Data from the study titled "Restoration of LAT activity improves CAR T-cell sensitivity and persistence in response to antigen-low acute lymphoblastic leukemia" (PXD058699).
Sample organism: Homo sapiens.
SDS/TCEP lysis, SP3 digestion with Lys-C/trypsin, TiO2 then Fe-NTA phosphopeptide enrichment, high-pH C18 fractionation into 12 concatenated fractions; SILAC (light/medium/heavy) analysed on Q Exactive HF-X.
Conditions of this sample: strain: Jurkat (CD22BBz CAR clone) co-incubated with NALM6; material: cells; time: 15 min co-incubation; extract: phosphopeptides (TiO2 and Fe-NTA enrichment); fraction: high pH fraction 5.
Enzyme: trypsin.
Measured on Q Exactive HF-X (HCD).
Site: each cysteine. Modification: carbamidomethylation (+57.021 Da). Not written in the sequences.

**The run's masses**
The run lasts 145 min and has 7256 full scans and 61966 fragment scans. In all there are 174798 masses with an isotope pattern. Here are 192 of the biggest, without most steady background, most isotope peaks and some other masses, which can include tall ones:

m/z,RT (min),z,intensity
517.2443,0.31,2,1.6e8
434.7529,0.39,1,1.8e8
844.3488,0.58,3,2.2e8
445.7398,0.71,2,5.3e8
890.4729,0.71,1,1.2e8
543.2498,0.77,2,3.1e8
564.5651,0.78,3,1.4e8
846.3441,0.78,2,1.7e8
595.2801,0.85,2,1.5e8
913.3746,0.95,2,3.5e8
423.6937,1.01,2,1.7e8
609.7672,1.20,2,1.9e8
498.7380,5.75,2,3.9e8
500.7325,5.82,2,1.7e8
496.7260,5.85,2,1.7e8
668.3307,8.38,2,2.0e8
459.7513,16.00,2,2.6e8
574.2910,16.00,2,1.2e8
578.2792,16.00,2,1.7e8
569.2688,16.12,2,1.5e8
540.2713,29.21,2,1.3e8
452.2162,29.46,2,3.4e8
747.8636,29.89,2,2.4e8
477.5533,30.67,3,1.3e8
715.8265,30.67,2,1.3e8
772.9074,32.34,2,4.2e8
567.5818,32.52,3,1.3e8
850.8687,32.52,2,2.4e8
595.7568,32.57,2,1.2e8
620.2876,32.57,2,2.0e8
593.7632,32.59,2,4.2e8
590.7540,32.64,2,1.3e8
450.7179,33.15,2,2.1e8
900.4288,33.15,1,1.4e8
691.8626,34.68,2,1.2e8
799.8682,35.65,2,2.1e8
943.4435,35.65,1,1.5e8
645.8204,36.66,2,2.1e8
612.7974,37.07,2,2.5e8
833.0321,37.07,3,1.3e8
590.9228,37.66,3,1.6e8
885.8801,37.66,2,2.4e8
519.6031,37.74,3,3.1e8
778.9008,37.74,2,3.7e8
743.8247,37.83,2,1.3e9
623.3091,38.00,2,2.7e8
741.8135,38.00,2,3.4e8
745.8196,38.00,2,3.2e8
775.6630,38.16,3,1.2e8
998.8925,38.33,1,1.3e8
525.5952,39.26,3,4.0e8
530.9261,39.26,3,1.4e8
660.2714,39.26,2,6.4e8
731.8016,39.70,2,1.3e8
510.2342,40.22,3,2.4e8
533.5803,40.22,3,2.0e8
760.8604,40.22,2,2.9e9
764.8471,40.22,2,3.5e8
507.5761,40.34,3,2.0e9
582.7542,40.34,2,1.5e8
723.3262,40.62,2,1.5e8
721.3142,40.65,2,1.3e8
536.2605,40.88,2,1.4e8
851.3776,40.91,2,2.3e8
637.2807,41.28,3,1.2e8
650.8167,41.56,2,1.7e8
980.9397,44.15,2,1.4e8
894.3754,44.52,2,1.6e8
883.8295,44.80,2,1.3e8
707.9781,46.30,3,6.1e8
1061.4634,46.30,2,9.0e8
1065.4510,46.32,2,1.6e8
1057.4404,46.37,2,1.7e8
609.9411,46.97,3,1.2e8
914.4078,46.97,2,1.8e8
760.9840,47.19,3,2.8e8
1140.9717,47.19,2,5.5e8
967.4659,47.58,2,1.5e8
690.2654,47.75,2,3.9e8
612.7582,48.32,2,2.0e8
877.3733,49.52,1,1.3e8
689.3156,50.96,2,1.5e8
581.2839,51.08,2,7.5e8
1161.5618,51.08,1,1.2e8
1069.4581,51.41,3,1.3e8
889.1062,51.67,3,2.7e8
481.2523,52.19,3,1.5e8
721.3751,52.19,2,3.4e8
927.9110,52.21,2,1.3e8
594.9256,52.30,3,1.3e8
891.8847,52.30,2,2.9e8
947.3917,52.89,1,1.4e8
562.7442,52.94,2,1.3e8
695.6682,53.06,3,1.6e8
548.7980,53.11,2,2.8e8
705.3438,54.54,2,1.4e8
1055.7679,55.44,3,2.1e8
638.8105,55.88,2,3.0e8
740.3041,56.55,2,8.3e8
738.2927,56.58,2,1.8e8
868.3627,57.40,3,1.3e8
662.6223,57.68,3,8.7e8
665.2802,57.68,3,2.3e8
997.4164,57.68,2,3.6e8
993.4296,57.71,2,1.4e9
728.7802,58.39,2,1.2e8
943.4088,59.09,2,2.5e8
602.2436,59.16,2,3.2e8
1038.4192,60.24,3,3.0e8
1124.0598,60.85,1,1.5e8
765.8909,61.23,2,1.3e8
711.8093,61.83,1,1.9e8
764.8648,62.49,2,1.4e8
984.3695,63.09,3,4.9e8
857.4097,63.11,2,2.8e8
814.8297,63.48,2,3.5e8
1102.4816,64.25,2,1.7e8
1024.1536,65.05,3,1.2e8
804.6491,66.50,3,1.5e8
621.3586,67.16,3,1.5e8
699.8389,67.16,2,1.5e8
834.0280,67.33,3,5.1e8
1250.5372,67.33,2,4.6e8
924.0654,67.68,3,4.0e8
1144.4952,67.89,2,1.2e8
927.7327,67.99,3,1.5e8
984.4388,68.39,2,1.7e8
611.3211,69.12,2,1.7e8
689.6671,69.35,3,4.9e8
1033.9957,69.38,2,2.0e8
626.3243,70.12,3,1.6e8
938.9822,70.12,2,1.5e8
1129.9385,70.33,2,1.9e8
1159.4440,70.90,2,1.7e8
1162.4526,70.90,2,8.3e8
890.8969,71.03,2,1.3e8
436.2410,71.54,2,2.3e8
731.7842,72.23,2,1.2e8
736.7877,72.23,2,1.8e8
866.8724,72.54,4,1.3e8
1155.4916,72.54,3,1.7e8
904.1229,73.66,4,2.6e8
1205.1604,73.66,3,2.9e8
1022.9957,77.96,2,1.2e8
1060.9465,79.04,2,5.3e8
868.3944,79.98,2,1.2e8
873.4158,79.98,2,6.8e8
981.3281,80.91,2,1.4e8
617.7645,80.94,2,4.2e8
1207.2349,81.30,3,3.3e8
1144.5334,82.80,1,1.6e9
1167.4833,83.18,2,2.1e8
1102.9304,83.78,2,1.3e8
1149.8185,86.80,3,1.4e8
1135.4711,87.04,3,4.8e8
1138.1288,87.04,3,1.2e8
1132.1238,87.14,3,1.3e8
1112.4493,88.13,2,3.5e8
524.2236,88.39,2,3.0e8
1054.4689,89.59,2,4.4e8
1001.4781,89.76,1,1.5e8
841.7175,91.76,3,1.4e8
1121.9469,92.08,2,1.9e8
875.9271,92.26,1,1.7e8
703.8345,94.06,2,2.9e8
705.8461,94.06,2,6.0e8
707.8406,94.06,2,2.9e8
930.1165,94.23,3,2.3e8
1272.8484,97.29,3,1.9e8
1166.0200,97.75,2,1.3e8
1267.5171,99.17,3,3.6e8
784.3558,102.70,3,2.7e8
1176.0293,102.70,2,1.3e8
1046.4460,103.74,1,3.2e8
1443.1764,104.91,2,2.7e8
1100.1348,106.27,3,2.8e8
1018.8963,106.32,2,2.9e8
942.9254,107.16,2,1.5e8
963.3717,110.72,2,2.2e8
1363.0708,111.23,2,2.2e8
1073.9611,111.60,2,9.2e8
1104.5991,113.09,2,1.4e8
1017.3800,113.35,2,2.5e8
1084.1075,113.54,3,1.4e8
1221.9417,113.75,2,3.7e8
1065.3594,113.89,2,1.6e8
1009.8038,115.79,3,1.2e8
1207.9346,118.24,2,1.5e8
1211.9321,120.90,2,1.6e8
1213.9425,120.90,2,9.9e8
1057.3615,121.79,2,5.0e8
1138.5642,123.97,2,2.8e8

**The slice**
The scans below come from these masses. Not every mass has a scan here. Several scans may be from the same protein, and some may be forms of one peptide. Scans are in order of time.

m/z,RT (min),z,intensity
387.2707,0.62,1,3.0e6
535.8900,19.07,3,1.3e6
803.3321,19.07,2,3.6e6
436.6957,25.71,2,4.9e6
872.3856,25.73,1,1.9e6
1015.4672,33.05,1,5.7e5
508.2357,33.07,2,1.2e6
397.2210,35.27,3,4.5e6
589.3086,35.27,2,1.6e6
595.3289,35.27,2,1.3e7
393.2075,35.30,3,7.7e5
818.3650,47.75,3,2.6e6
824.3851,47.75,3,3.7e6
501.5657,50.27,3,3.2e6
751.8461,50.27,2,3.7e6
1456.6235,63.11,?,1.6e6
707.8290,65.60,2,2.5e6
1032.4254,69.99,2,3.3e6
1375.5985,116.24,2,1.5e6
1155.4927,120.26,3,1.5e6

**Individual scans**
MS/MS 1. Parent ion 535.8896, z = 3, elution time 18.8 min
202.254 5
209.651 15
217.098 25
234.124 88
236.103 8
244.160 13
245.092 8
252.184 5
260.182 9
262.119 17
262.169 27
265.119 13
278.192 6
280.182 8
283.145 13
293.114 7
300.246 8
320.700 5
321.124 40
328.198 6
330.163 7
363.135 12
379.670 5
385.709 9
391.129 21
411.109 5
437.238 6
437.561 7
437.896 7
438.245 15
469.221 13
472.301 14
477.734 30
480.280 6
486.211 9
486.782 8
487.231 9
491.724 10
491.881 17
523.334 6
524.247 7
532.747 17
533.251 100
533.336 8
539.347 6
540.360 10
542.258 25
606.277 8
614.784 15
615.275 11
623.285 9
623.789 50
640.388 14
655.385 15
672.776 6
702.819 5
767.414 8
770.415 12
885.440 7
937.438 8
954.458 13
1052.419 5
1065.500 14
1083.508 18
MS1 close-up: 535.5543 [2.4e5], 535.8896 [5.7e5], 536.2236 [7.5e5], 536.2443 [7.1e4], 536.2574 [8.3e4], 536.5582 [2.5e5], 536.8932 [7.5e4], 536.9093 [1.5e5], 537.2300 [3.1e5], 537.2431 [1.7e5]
Matched peaks:
y2	280.182
y4	540.360
y5	655.385
y5++	328.198
y6	770.415
y6++	385.709
y7	885.440
y10++	672.776
b2	262.119
y2-H2O	262.169
y4-NH3	523.334
y8-H3PO4	954.458
y8-H3PO4++	477.734
y9-H3PO4	1083.508
y9-H3PO4++	542.258
y10-H3PO4++	623.789
b2-NH3	245.092
a2	234.124
Putative peptide: NFYES[+79.9663]DDDQK[+4.0251]EK[+4.0251] (secure)
Protein: AP-3 complex subunit beta-1 (AP3B1, O00203)

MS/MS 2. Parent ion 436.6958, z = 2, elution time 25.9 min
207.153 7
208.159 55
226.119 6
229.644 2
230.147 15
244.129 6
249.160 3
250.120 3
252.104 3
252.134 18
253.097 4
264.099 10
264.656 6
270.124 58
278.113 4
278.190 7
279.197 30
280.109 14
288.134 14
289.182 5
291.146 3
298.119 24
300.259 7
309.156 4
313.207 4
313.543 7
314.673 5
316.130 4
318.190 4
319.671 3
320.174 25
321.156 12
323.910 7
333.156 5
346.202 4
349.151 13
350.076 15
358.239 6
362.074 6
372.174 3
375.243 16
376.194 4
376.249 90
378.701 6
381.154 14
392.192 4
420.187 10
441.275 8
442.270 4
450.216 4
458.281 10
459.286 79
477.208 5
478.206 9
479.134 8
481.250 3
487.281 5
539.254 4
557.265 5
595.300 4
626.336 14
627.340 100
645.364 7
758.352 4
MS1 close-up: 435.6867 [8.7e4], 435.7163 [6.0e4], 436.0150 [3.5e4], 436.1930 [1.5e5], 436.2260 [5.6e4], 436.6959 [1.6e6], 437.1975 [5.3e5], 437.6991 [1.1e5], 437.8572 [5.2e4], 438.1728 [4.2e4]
Matched peaks:
y2	208.159
y3	279.197
y4	376.249
y5	557.265
y6++	372.174
b2	316.130
y4-H2O	358.239
y5-H3PO4	459.286
y5-H2O	539.254
y5-H3PO4++	230.147
y6-H3PO4	645.364
b2-H2O	298.119
b3-H2O	479.134
a2	288.134
internal PAG	226.119
Putative peptide: EWT[+79.9663]PAGK[+4.0251] (secure)
Protein: AP-3 complex subunit beta-1 (AP3B1, O00203)

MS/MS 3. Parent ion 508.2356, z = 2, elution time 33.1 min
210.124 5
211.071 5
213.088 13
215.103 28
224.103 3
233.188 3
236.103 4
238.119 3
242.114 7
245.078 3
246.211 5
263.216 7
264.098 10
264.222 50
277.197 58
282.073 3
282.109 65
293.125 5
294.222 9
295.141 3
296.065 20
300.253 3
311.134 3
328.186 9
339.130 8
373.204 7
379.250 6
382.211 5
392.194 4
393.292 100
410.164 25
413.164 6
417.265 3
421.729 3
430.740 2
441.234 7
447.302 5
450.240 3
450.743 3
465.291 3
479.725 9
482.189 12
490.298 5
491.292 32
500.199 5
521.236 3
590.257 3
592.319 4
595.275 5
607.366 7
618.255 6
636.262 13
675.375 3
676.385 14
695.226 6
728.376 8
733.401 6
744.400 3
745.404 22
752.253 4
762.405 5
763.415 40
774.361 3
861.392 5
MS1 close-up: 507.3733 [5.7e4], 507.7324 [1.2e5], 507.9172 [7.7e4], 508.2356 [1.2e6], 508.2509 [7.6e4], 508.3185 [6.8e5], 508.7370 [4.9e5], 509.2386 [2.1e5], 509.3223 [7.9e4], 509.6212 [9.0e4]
Matched peaks:
y2	264.222
y3	379.250
y5	607.366
y6	774.361
y7	861.392
y8++	479.725
b3	242.114
b7	752.253
y2-H2O	246.211
y6-H3PO4	676.385
y7-H3PO4	763.415
y7-H3PO4++	382.211
y8-H3PO4++	430.740
b3-H2O	224.103
b4-H3PO4	311.134
internal PSS[+79.9663]VED	695.226
Putative peptide: GPSS[+79.9663]VEDIK[+4.0251] (secure)
Protein: Nucleophosmin (NPM1, P06748)

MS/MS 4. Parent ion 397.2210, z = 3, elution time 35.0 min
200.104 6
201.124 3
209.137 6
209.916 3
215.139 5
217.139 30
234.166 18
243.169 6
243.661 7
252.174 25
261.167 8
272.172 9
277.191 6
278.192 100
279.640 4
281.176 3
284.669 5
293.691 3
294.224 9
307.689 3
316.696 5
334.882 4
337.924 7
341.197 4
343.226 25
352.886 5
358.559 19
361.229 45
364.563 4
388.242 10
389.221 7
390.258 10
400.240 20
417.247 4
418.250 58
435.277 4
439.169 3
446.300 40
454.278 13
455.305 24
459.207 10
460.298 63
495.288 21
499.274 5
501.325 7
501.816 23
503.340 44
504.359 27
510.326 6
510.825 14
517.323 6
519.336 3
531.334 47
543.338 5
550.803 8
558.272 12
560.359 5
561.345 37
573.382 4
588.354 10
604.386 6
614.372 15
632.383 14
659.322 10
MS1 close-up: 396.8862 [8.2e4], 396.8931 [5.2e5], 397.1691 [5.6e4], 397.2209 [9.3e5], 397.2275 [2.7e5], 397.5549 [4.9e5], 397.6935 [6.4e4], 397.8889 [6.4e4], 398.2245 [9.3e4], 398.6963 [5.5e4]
Matched peaks:
y2	278.192
y3	459.207
y4	558.272
y4++	279.640
y5	659.322
b2	234.166
b4	418.250
b5	531.334
b6	632.383
b6++	316.696
y2-NH3	261.167
y3-H3PO4	361.229
y4-H3PO4	460.298
y5-H3PO4	561.345
y5-H3PO4++	281.176
y9-H3PO4++	510.825
y9-H2O++	550.803
b2-NH3	217.139
b4-H2O	400.240
b6-H2O	614.372
b6-H2O++	307.689
a4	390.258
a5	503.340
a6	604.386
parent-H3PO4+++	364.563
internal SL	201.124
internal LT	215.139
Putative peptide: AR[+6.0201]PSLTVT[+79.9663]PR[+6.0201] (secure)
Protein: Serine/threonine-protein kinase haspin (HASPIN, Q8TF76)

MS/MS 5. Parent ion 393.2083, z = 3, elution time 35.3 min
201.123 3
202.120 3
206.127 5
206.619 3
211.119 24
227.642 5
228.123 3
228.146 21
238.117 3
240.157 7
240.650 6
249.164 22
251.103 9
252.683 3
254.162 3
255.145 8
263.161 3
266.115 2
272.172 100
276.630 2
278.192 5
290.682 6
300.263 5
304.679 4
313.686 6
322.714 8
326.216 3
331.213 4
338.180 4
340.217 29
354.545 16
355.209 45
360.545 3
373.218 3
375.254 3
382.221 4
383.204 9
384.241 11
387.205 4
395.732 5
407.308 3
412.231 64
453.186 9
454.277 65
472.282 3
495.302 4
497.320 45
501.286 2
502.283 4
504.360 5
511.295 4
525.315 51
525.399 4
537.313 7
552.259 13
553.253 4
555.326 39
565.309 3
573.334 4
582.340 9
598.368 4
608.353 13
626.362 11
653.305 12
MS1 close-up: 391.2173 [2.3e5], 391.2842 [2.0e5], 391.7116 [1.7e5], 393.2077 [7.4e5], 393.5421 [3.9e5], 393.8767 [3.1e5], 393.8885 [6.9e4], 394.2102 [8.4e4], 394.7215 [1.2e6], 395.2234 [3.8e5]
Matched peaks:
y2	272.172
y3	453.186
y4	552.259
y4++	276.630
y5	653.305
b2	228.146
b4	412.231
b4++	206.619
b5	525.315
b5++	263.161
b6	626.362
b6++	313.686
y2-H2O	254.162
y2-NH3	255.145
y3-H3PO4	355.209
y4-H3PO4	454.277
y4-H3PO4++	227.642
y5-H3PO4	555.326
b2-NH3	211.119
b6-H2O	608.353
b6-H2O++	304.679
a5	497.320
a6	598.368
parent-H3PO4+++	360.545
parent-H2O+++	387.205
internal SL	201.123
Putative peptide: ARPSLTVT[+79.9663]PR (secure)
Protein: Serine/threonine-protein kinase haspin (HASPIN, Q8TF76)

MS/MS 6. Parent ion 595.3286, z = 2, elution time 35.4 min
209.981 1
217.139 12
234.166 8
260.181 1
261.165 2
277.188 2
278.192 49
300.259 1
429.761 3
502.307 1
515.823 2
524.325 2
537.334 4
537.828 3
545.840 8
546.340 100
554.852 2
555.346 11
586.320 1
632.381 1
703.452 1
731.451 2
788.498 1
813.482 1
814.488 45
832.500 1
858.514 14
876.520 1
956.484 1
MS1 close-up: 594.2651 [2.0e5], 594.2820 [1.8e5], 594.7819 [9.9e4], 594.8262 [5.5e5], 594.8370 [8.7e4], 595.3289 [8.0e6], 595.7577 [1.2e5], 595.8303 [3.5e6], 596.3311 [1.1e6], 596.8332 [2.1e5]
The same neutral mass as scan 4, in a different charge state and at about the same time. Recurring here: scan 4's b2, b6 and y2.
Matched peaks:
y2	278.192
y8	956.484
b2	234.166
b6	632.381
b7	731.451
y2-H2O	260.181
y2-NH3	261.165
y8-H3PO4	858.514
y8-H3PO4++	429.761
b2-NH3	217.139
b8-H3PO4	814.488
a7	703.452
parent-H3PO4++	546.340
parent-H2O++	586.320
Putative peptide: AR[+6.0201]PSLTVT[+79.9663]PR[+6.0201] (favoured)
Protein: Serine/threonine-protein kinase haspin (HASPIN, Q8TF76), if the peptide is right

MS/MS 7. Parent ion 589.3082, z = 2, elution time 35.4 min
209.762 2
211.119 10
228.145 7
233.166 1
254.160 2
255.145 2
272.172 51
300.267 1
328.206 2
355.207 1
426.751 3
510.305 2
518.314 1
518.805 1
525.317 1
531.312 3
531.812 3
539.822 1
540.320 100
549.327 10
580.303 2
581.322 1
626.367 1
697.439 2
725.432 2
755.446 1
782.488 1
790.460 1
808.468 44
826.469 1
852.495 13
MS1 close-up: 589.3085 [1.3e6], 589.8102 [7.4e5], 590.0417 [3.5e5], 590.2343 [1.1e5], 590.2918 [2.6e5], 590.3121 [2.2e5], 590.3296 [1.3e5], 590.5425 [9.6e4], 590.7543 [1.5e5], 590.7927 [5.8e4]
Same neutral mass as scan 5, at another charge and at about the same time. Recurring here: scan 5's b2, b5, b6 and y2.
Matched peaks:
y2	272.172
b2	228.145
b5	525.317
b6	626.367
b7	725.432
y2-NH3	255.145
y3-H3PO4	355.207
y7-H3PO4	755.446
y8-H3PO4	852.495
y8-H3PO4++	426.751
b2-NH3	211.119
b5-H2O++	254.160
b8-H3PO4	808.468
a7	697.439
parent-H3PO4++	540.320
parent-H2O++	580.303
Putative peptide: ARPSLTVT[+79.9663]PR (secure)
Protein: Serine/threonine-protein kinase haspin (HASPIN, Q8TF76)

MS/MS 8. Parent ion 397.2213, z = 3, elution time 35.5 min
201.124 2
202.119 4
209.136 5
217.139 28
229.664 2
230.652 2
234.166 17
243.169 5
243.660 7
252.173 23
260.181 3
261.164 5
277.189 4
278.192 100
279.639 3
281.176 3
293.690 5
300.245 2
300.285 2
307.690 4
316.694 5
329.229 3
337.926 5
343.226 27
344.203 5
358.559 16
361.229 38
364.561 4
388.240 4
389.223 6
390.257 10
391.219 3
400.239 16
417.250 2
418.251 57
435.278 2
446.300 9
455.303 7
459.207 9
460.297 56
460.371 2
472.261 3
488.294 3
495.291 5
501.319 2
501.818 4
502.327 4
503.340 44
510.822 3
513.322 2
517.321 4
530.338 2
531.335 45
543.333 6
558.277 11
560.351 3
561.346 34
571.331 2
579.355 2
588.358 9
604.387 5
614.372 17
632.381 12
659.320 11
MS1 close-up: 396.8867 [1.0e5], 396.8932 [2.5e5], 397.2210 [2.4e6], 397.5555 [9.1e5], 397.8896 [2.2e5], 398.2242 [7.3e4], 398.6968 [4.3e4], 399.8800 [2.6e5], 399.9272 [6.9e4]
The same precursor as scan 4 and at about the same time. Shared peaks include scan 4's b5, b6, b6++, y2, y3, y4, y4++ and y5.
Matched peaks:
y2	278.192
y3	459.207
y4	558.277
y4++	279.639
y5	659.320
b2	234.166
b4	418.251
b5	531.335
b6	632.381
b6++	316.694
y2-H2O	260.181
y2-NH3	261.164
y3-H3PO4	361.229
y4-H3PO4	460.297
y4-H3PO4++	230.652
y5-H3PO4	561.346
y5-H3PO4++	281.176
y9-H3PO4++	510.822
b2-NH3	217.139
b4-H2O	400.239
b5-H2O	513.322
b6-H2O	614.372
b6-H2O++	307.690
a4	390.257
a5	503.340
a6	604.387
parent-H3PO4+++	364.561
parent-H2O+++	391.219
internal SL	201.124
Putative peptide: AR[+6.0201]PSLTVT[+79.9663]PR[+6.0201] (secure)
Protein: Serine/threonine-protein kinase haspin (HASPIN, Q8TF76)

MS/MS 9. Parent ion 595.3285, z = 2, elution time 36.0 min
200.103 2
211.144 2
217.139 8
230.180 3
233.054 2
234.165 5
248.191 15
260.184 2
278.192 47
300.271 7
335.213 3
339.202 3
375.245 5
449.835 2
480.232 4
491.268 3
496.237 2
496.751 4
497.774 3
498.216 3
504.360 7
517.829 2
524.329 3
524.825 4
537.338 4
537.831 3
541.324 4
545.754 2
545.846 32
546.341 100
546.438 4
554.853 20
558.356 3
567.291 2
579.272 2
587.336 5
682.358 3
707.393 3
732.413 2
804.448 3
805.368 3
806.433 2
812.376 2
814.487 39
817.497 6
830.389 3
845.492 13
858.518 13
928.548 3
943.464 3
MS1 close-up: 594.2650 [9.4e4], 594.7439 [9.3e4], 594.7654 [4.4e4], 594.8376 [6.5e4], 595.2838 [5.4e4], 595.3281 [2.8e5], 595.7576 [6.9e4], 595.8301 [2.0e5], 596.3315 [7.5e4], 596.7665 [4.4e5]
Matched peaks: no ion series assigned
Putative peptide: unidentified

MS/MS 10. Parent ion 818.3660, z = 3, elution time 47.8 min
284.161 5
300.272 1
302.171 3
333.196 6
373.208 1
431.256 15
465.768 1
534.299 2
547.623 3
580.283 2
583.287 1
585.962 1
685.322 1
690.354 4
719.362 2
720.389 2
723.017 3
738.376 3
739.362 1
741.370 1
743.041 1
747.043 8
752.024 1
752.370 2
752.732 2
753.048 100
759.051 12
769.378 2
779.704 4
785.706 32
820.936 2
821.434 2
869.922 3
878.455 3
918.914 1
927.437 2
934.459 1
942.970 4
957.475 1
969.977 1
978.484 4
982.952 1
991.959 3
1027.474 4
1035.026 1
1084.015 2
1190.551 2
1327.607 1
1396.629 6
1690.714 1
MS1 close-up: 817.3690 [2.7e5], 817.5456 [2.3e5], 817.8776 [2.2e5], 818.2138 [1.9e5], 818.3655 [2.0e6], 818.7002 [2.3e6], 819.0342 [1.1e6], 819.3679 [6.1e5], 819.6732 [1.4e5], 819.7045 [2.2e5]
Matched peaks:
y15++	918.914
b3	302.171
b4	373.208
b11	1190.551
b12	1327.607
b15	1690.714
y6-H3PO4++	333.196
y8-H3PO4++	431.256
y10-H3PO4++	583.287
y15-H3PO4++	869.922
y16-H3PO4++	927.437
y17-H3PO4++	991.959
y18-H3PO4++	1027.474
y19-H3PO4++	1084.015
b3-H2O	284.161
b13-H3PO4	1396.629
parent-H3PO4+++	785.706
Putative peptide: TSLAEDSCLGRHS[+79.9663]PVPRPAS[+79.9663]R (probable)
Protein: Nuclear factor of activated T-cells, cytoplasmic 2 (NFATC2, Q13469)

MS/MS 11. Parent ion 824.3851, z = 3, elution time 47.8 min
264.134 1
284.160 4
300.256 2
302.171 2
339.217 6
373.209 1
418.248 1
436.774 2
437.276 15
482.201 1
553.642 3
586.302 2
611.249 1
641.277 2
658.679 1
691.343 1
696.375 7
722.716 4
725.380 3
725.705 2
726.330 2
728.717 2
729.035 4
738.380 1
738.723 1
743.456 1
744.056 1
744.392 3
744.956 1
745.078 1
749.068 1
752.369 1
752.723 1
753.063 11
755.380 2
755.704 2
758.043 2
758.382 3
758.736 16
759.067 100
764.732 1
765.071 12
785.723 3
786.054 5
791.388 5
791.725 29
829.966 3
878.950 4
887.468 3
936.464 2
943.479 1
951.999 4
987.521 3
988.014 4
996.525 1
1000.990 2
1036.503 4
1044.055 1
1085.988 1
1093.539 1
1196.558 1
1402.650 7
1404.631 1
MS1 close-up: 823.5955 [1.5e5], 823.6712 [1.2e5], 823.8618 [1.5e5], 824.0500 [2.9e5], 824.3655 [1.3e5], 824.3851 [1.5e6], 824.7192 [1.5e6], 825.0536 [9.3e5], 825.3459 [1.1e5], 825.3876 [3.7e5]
Matched peaks:
b3	302.171
b4	373.209
b11	1196.558
y4-H3PO4	418.248
y6-NH3	758.382
y6-H3PO4++	339.217
y8-H3PO4++	437.276
y15-H3PO4++	878.950
y16-H3PO4++	936.464
y17-H3PO4++	1000.990
y18-H3PO4++	1036.503
b3-H2O	284.160
b13-H3PO4	1402.650
parent-H3PO4+++	791.725
Putative peptide: TSLAEDSCLGR[+6.0201]HS[+79.9663]PVPR[+6.0201]PAS[+79.9663]R[+6.0201] (favoured); alternatively TSLAEDS[+79.9663]CLGR[+6.0201]HSPVPR[+6.0201]PAS[+79.9663]R[+6.0201] (outside chance)
Protein: Nuclear factor of activated T-cells, cytoplasmic 2 (NFATC2, Q13469)

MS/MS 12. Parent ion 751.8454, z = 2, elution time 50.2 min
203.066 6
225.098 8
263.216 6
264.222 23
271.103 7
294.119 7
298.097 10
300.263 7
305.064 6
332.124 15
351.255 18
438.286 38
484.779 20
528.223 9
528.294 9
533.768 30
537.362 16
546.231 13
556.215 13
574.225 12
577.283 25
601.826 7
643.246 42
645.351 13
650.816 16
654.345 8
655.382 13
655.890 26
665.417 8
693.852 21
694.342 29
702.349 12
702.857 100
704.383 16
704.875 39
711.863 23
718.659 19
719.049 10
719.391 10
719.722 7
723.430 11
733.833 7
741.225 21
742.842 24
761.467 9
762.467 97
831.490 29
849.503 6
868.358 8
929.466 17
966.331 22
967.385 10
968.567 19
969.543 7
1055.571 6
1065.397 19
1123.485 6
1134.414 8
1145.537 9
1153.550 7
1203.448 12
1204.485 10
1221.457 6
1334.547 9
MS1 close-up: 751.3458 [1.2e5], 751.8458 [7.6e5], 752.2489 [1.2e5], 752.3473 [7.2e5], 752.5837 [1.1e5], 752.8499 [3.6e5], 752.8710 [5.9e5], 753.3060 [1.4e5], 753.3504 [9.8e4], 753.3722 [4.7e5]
Matched peaks:
y2	264.222
y3	351.255
y4	438.286
y5	537.362
y7	665.417
y8	762.467
y9	929.466
y10++	533.768
y11	1153.550
y11++	577.283
y12++	650.816
y13++	694.342
b2	203.066
b5	574.225
b6	741.225
b9	966.331
b10	1065.397
y9-H3PO4	831.490
y10-H3PO4++	484.779
y11-H3PO4	1055.571
y11-H3PO4++	528.294
y12-H3PO4++	601.826
y13-H3PO4++	645.351
b3-H2O	332.124
b5-H2O	556.215
b6-H3PO4	643.246
b9-H3PO4	868.358
b11-H2O	1134.414
b12-H2O	1221.457
b13-H2O	1334.547
a5	546.231
parent-H3PO4++	702.857
parent-H2O++	742.842
internal SH	225.098
internal HS[+79.9663]	305.064
Putative peptide: DSFSHS[+79.9663]PGAVSSLK[+4.0251] (secure)
Protein: WD repeat and coiled-coil-containing protein (WDCP, Q9H6R7)

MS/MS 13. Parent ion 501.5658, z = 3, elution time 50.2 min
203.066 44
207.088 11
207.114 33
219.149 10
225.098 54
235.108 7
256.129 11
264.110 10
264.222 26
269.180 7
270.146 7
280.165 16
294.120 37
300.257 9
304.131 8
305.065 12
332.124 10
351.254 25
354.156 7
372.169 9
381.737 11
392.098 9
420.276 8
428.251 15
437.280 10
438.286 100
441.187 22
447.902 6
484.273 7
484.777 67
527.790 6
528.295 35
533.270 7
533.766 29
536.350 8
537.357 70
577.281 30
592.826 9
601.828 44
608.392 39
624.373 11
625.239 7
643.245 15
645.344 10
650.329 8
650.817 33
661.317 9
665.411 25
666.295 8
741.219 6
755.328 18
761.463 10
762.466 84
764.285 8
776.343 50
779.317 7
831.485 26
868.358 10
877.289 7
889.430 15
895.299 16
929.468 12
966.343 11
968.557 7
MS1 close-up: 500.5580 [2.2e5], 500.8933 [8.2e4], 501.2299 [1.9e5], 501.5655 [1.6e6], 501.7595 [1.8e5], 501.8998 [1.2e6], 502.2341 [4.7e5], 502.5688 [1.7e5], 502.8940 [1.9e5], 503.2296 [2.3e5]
The same neutral mass as scan 12, at another charge and at about the same time. The peaks in common include scan 12's y4, y5, y7, y8, y9, y10++, y11++ and y12++.
Matched peaks:
y2	264.222
y3	351.254
y4	438.286
y5	537.357
y5++	269.180
y6	608.392
y7	665.411
y8	762.466
y8++	381.737
y9	929.468
y10++	533.766
y11++	577.281
y12++	650.817
b2	203.066
b6	741.219
b8	895.299
b9	966.343
y4-H2O	420.276
y9-H3PO4	831.485
y10-H3PO4	968.557
y10-H3PO4++	484.777
y11-H3PO4++	528.295
y12-H3PO4++	601.828
y13-H3PO4++	645.344
b3-H2O	332.124
b6-H3PO4	643.245
b8-H2O	877.289
b9-H3PO4	868.358
internal SH-H2O	207.088
internal SF-CO	207.114
internal SH	225.098
internal SF	235.108
internal HS[+79.9663]	305.065
internal FSH-H2O	354.156
internal FSH	372.169
internal SHS[+79.9663]	392.098
Putative peptide: DSFSHS[+79.9663]PGAVSSLK[+4.0251] (secure)
Protein: WD repeat and coiled-coil-containing protein (WDCP, Q9H6R7)

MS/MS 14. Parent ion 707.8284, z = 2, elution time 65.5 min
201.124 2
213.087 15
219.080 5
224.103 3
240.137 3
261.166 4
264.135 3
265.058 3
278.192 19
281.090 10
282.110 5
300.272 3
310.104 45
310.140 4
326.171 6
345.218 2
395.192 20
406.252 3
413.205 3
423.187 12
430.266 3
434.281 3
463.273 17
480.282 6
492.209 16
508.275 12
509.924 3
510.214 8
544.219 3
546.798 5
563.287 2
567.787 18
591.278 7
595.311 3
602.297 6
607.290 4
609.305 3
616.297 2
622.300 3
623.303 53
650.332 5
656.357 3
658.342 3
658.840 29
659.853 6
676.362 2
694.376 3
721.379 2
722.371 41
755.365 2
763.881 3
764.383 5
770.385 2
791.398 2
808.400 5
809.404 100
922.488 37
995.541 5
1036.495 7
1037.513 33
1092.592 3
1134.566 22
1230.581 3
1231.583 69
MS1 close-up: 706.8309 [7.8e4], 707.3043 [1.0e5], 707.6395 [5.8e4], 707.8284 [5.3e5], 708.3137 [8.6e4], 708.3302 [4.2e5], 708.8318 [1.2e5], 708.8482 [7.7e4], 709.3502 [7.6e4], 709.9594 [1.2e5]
Matched peaks:
y2	278.192
y3	406.252
y4	463.273
y5	623.303
y6	722.371
y7	809.404
y8	922.488
y9	1037.513
y10	1134.566
y10++	567.787
b2	281.090
y2-NH3	261.166
y7-H2O	791.398
y11-H3PO4++	602.297
b4-H3PO4	395.192
b5-H3PO4	508.275
b6-H3PO4	595.311
b7-H3PO4	694.376
parent-H3PO4++	658.840
internal LS	201.124
internal PD	213.087
internal S[+79.9663]P	265.058
internal PDL	326.171
internal PDLS	413.205
Putative peptide: LS[+79.9663]PDLSVCGQPR[+6.0201] (secure)
Protein: Serine/threonine-protein kinase haspin (HASPIN, Q8TF76)

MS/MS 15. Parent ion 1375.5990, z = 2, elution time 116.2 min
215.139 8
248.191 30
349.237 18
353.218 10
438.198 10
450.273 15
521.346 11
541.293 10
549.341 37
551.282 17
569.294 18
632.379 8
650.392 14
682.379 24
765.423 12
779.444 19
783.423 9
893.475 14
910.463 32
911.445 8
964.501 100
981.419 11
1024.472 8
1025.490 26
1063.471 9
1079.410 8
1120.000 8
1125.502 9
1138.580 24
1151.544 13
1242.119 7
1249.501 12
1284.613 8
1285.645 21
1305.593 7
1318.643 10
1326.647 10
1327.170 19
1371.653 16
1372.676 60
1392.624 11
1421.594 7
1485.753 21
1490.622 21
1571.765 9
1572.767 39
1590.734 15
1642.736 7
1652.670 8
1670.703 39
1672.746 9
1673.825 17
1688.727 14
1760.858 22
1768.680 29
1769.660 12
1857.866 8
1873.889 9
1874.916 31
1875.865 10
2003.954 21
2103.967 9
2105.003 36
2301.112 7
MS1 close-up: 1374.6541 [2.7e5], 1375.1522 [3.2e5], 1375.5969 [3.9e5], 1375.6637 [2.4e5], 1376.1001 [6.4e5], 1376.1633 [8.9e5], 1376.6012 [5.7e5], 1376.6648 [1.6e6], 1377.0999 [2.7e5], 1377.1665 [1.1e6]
Matched peaks:
y9	964.501
y18	1873.889
b10	1079.410
b12	1249.501
b14	1421.594
b10-H3PO4	981.419
b12-H3PO4	1151.544
b15-H3PO4	1490.622
b17-H3PO4	1688.727
b17-H2O	1768.680
b17-NH3	1769.660
internal PPSSSI	569.294
Putative peptide: S[+79.9663]NSSGNLHMAGLTAS[+79.9663]PTPPSSSIITY (uncertain); alternatively SNSS[+79.9663]GNLHMAGLTAS[+79.9663]PTPPSSSIITY (outside chance); alternatively SNS[+79.9663]SGNLHMAGLTAS[+79.9663]PTPPSSSIITY (outside chance)
Protein: Serine/threonine-protein kinase tousled-like 1 (TLK1, Q9UKI8), if the peptide is right

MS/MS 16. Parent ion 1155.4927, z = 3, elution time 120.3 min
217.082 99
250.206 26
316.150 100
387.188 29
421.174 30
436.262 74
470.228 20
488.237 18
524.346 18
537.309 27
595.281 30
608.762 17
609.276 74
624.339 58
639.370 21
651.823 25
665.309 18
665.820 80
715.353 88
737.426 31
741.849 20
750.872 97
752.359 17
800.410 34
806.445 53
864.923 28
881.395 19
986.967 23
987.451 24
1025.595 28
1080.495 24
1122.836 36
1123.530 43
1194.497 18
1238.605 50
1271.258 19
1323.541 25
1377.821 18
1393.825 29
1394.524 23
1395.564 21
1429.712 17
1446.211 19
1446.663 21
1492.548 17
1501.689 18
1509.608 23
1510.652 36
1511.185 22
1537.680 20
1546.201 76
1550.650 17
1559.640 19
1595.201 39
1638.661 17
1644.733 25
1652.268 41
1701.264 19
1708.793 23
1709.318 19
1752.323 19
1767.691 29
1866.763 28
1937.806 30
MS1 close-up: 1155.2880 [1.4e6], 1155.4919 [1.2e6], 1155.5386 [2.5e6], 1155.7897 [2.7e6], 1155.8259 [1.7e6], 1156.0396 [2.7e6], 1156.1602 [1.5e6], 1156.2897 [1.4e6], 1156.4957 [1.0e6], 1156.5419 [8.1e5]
Matched peaks:
y2	250.206
y6	752.359
y7	881.395
y12	1492.548
b11	1080.495
b12++	609.276
b13++	665.820
b14	1429.712
b14++	715.353
b15++	750.872
b16++	800.410
b17++	864.923
b19++	986.967
b28++	1550.650
y10-H3PO4	1194.497
y11-H3PO4	1323.541
y13-H3PO4	1509.608
y14-H3PO4	1638.661
y15-H3PO4	1767.691
y16-H3PO4	1866.763
y17-H3PO4	1937.806
parent-H3PO4+++	1122.836
Putative peptide: CGSGPVHISGQHLVAVEEDAES[+79.9663]EDEEEEDVK[+4.0251] (secure)
Protein: Nucleophosmin (NPM1, P06748)

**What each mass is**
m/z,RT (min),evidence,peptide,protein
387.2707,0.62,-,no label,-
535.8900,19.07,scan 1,NFYES[+79.9663]DDDQK[+4.0251]EK[+4.0251],AP3B1
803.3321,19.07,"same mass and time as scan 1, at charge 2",NFYES[+79.9663]DDDQK[+4.0251]EK[+4.0251],AP3B1
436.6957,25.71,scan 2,EWT[+79.9663]PAGK[+4.0251],AP3B1
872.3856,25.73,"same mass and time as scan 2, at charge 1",EWT[+79.9663]PAGK[+4.0251],AP3B1
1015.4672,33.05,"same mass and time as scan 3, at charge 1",GPSS[+79.9663]VEDIK[+4.0251],NPM1
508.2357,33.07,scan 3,GPSS[+79.9663]VEDIK[+4.0251],NPM1
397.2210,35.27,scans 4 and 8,AR[+6.0201]PSLTVT[+79.9663]PR[+6.0201],HASPIN
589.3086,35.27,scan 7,ARPSLTVT[+79.9663]PR,HASPIN
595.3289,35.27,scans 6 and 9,AR[+6.0201]PSLTVT[+79.9663]PR[+6.0201] (uncertain),"HASPIN, if the peptide is right"
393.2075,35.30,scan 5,ARPSLTVT[+79.9663]PR,HASPIN
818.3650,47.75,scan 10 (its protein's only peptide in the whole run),TSLAEDSCLGRHS[+79.9663]PVPRPAS[+79.9663]R,NFATC2 (rests on one peptide)
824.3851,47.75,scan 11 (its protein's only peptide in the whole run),TSLAEDSCLGR[+6.0201]HS[+79.9663]PVPR[+6.0201]PAS[+79.9663]R[+6.0201] (site uncertain),NFATC2 (rests on one peptide)
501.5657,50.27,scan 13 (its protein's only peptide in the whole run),DSFSHS[+79.9663]PGAVSSLK[+4.0251],WDCP (rests on one peptide)
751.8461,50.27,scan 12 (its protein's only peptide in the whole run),DSFSHS[+79.9663]PGAVSSLK[+4.0251],WDCP (rests on one peptide)
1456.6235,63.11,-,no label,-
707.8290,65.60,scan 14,LS[+79.9663]PDLSVCGQPR[+6.0201],HASPIN
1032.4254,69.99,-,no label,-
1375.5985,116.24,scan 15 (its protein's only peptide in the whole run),S[+79.9663]NSSGNLHMAGLTAS[+79.9663]PTPPSSSIITY (only a guess),"TLK1, if the peptide is right (rests on one peptide)"
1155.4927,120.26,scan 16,CGSGPVHISGQHLVAVEEDAES[+79.9663]EDEEEEDVK[+4.0251],NPM1

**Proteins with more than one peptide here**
- Scans 1 and 2: 2 peptides of AP-3 complex subunit beta-1 (AP3B1, O00203). These scans cover residues 272-283 and 659-665 of its 1094 residues.
- Scans 3 and 16: 2 peptides of Nucleophosmin (NPM1, P06748). These scans cover residues 104-134 and 240-248 of its 294 residues.
- Scans 4, 5, 7, 8 and 14: 2 peptides of Serine/threonine-protein kinase haspin (HASPIN, Q8TF76). These scans cover residues 105-114 and 146-157 of its 798 residues. Scan 6 may belong here too.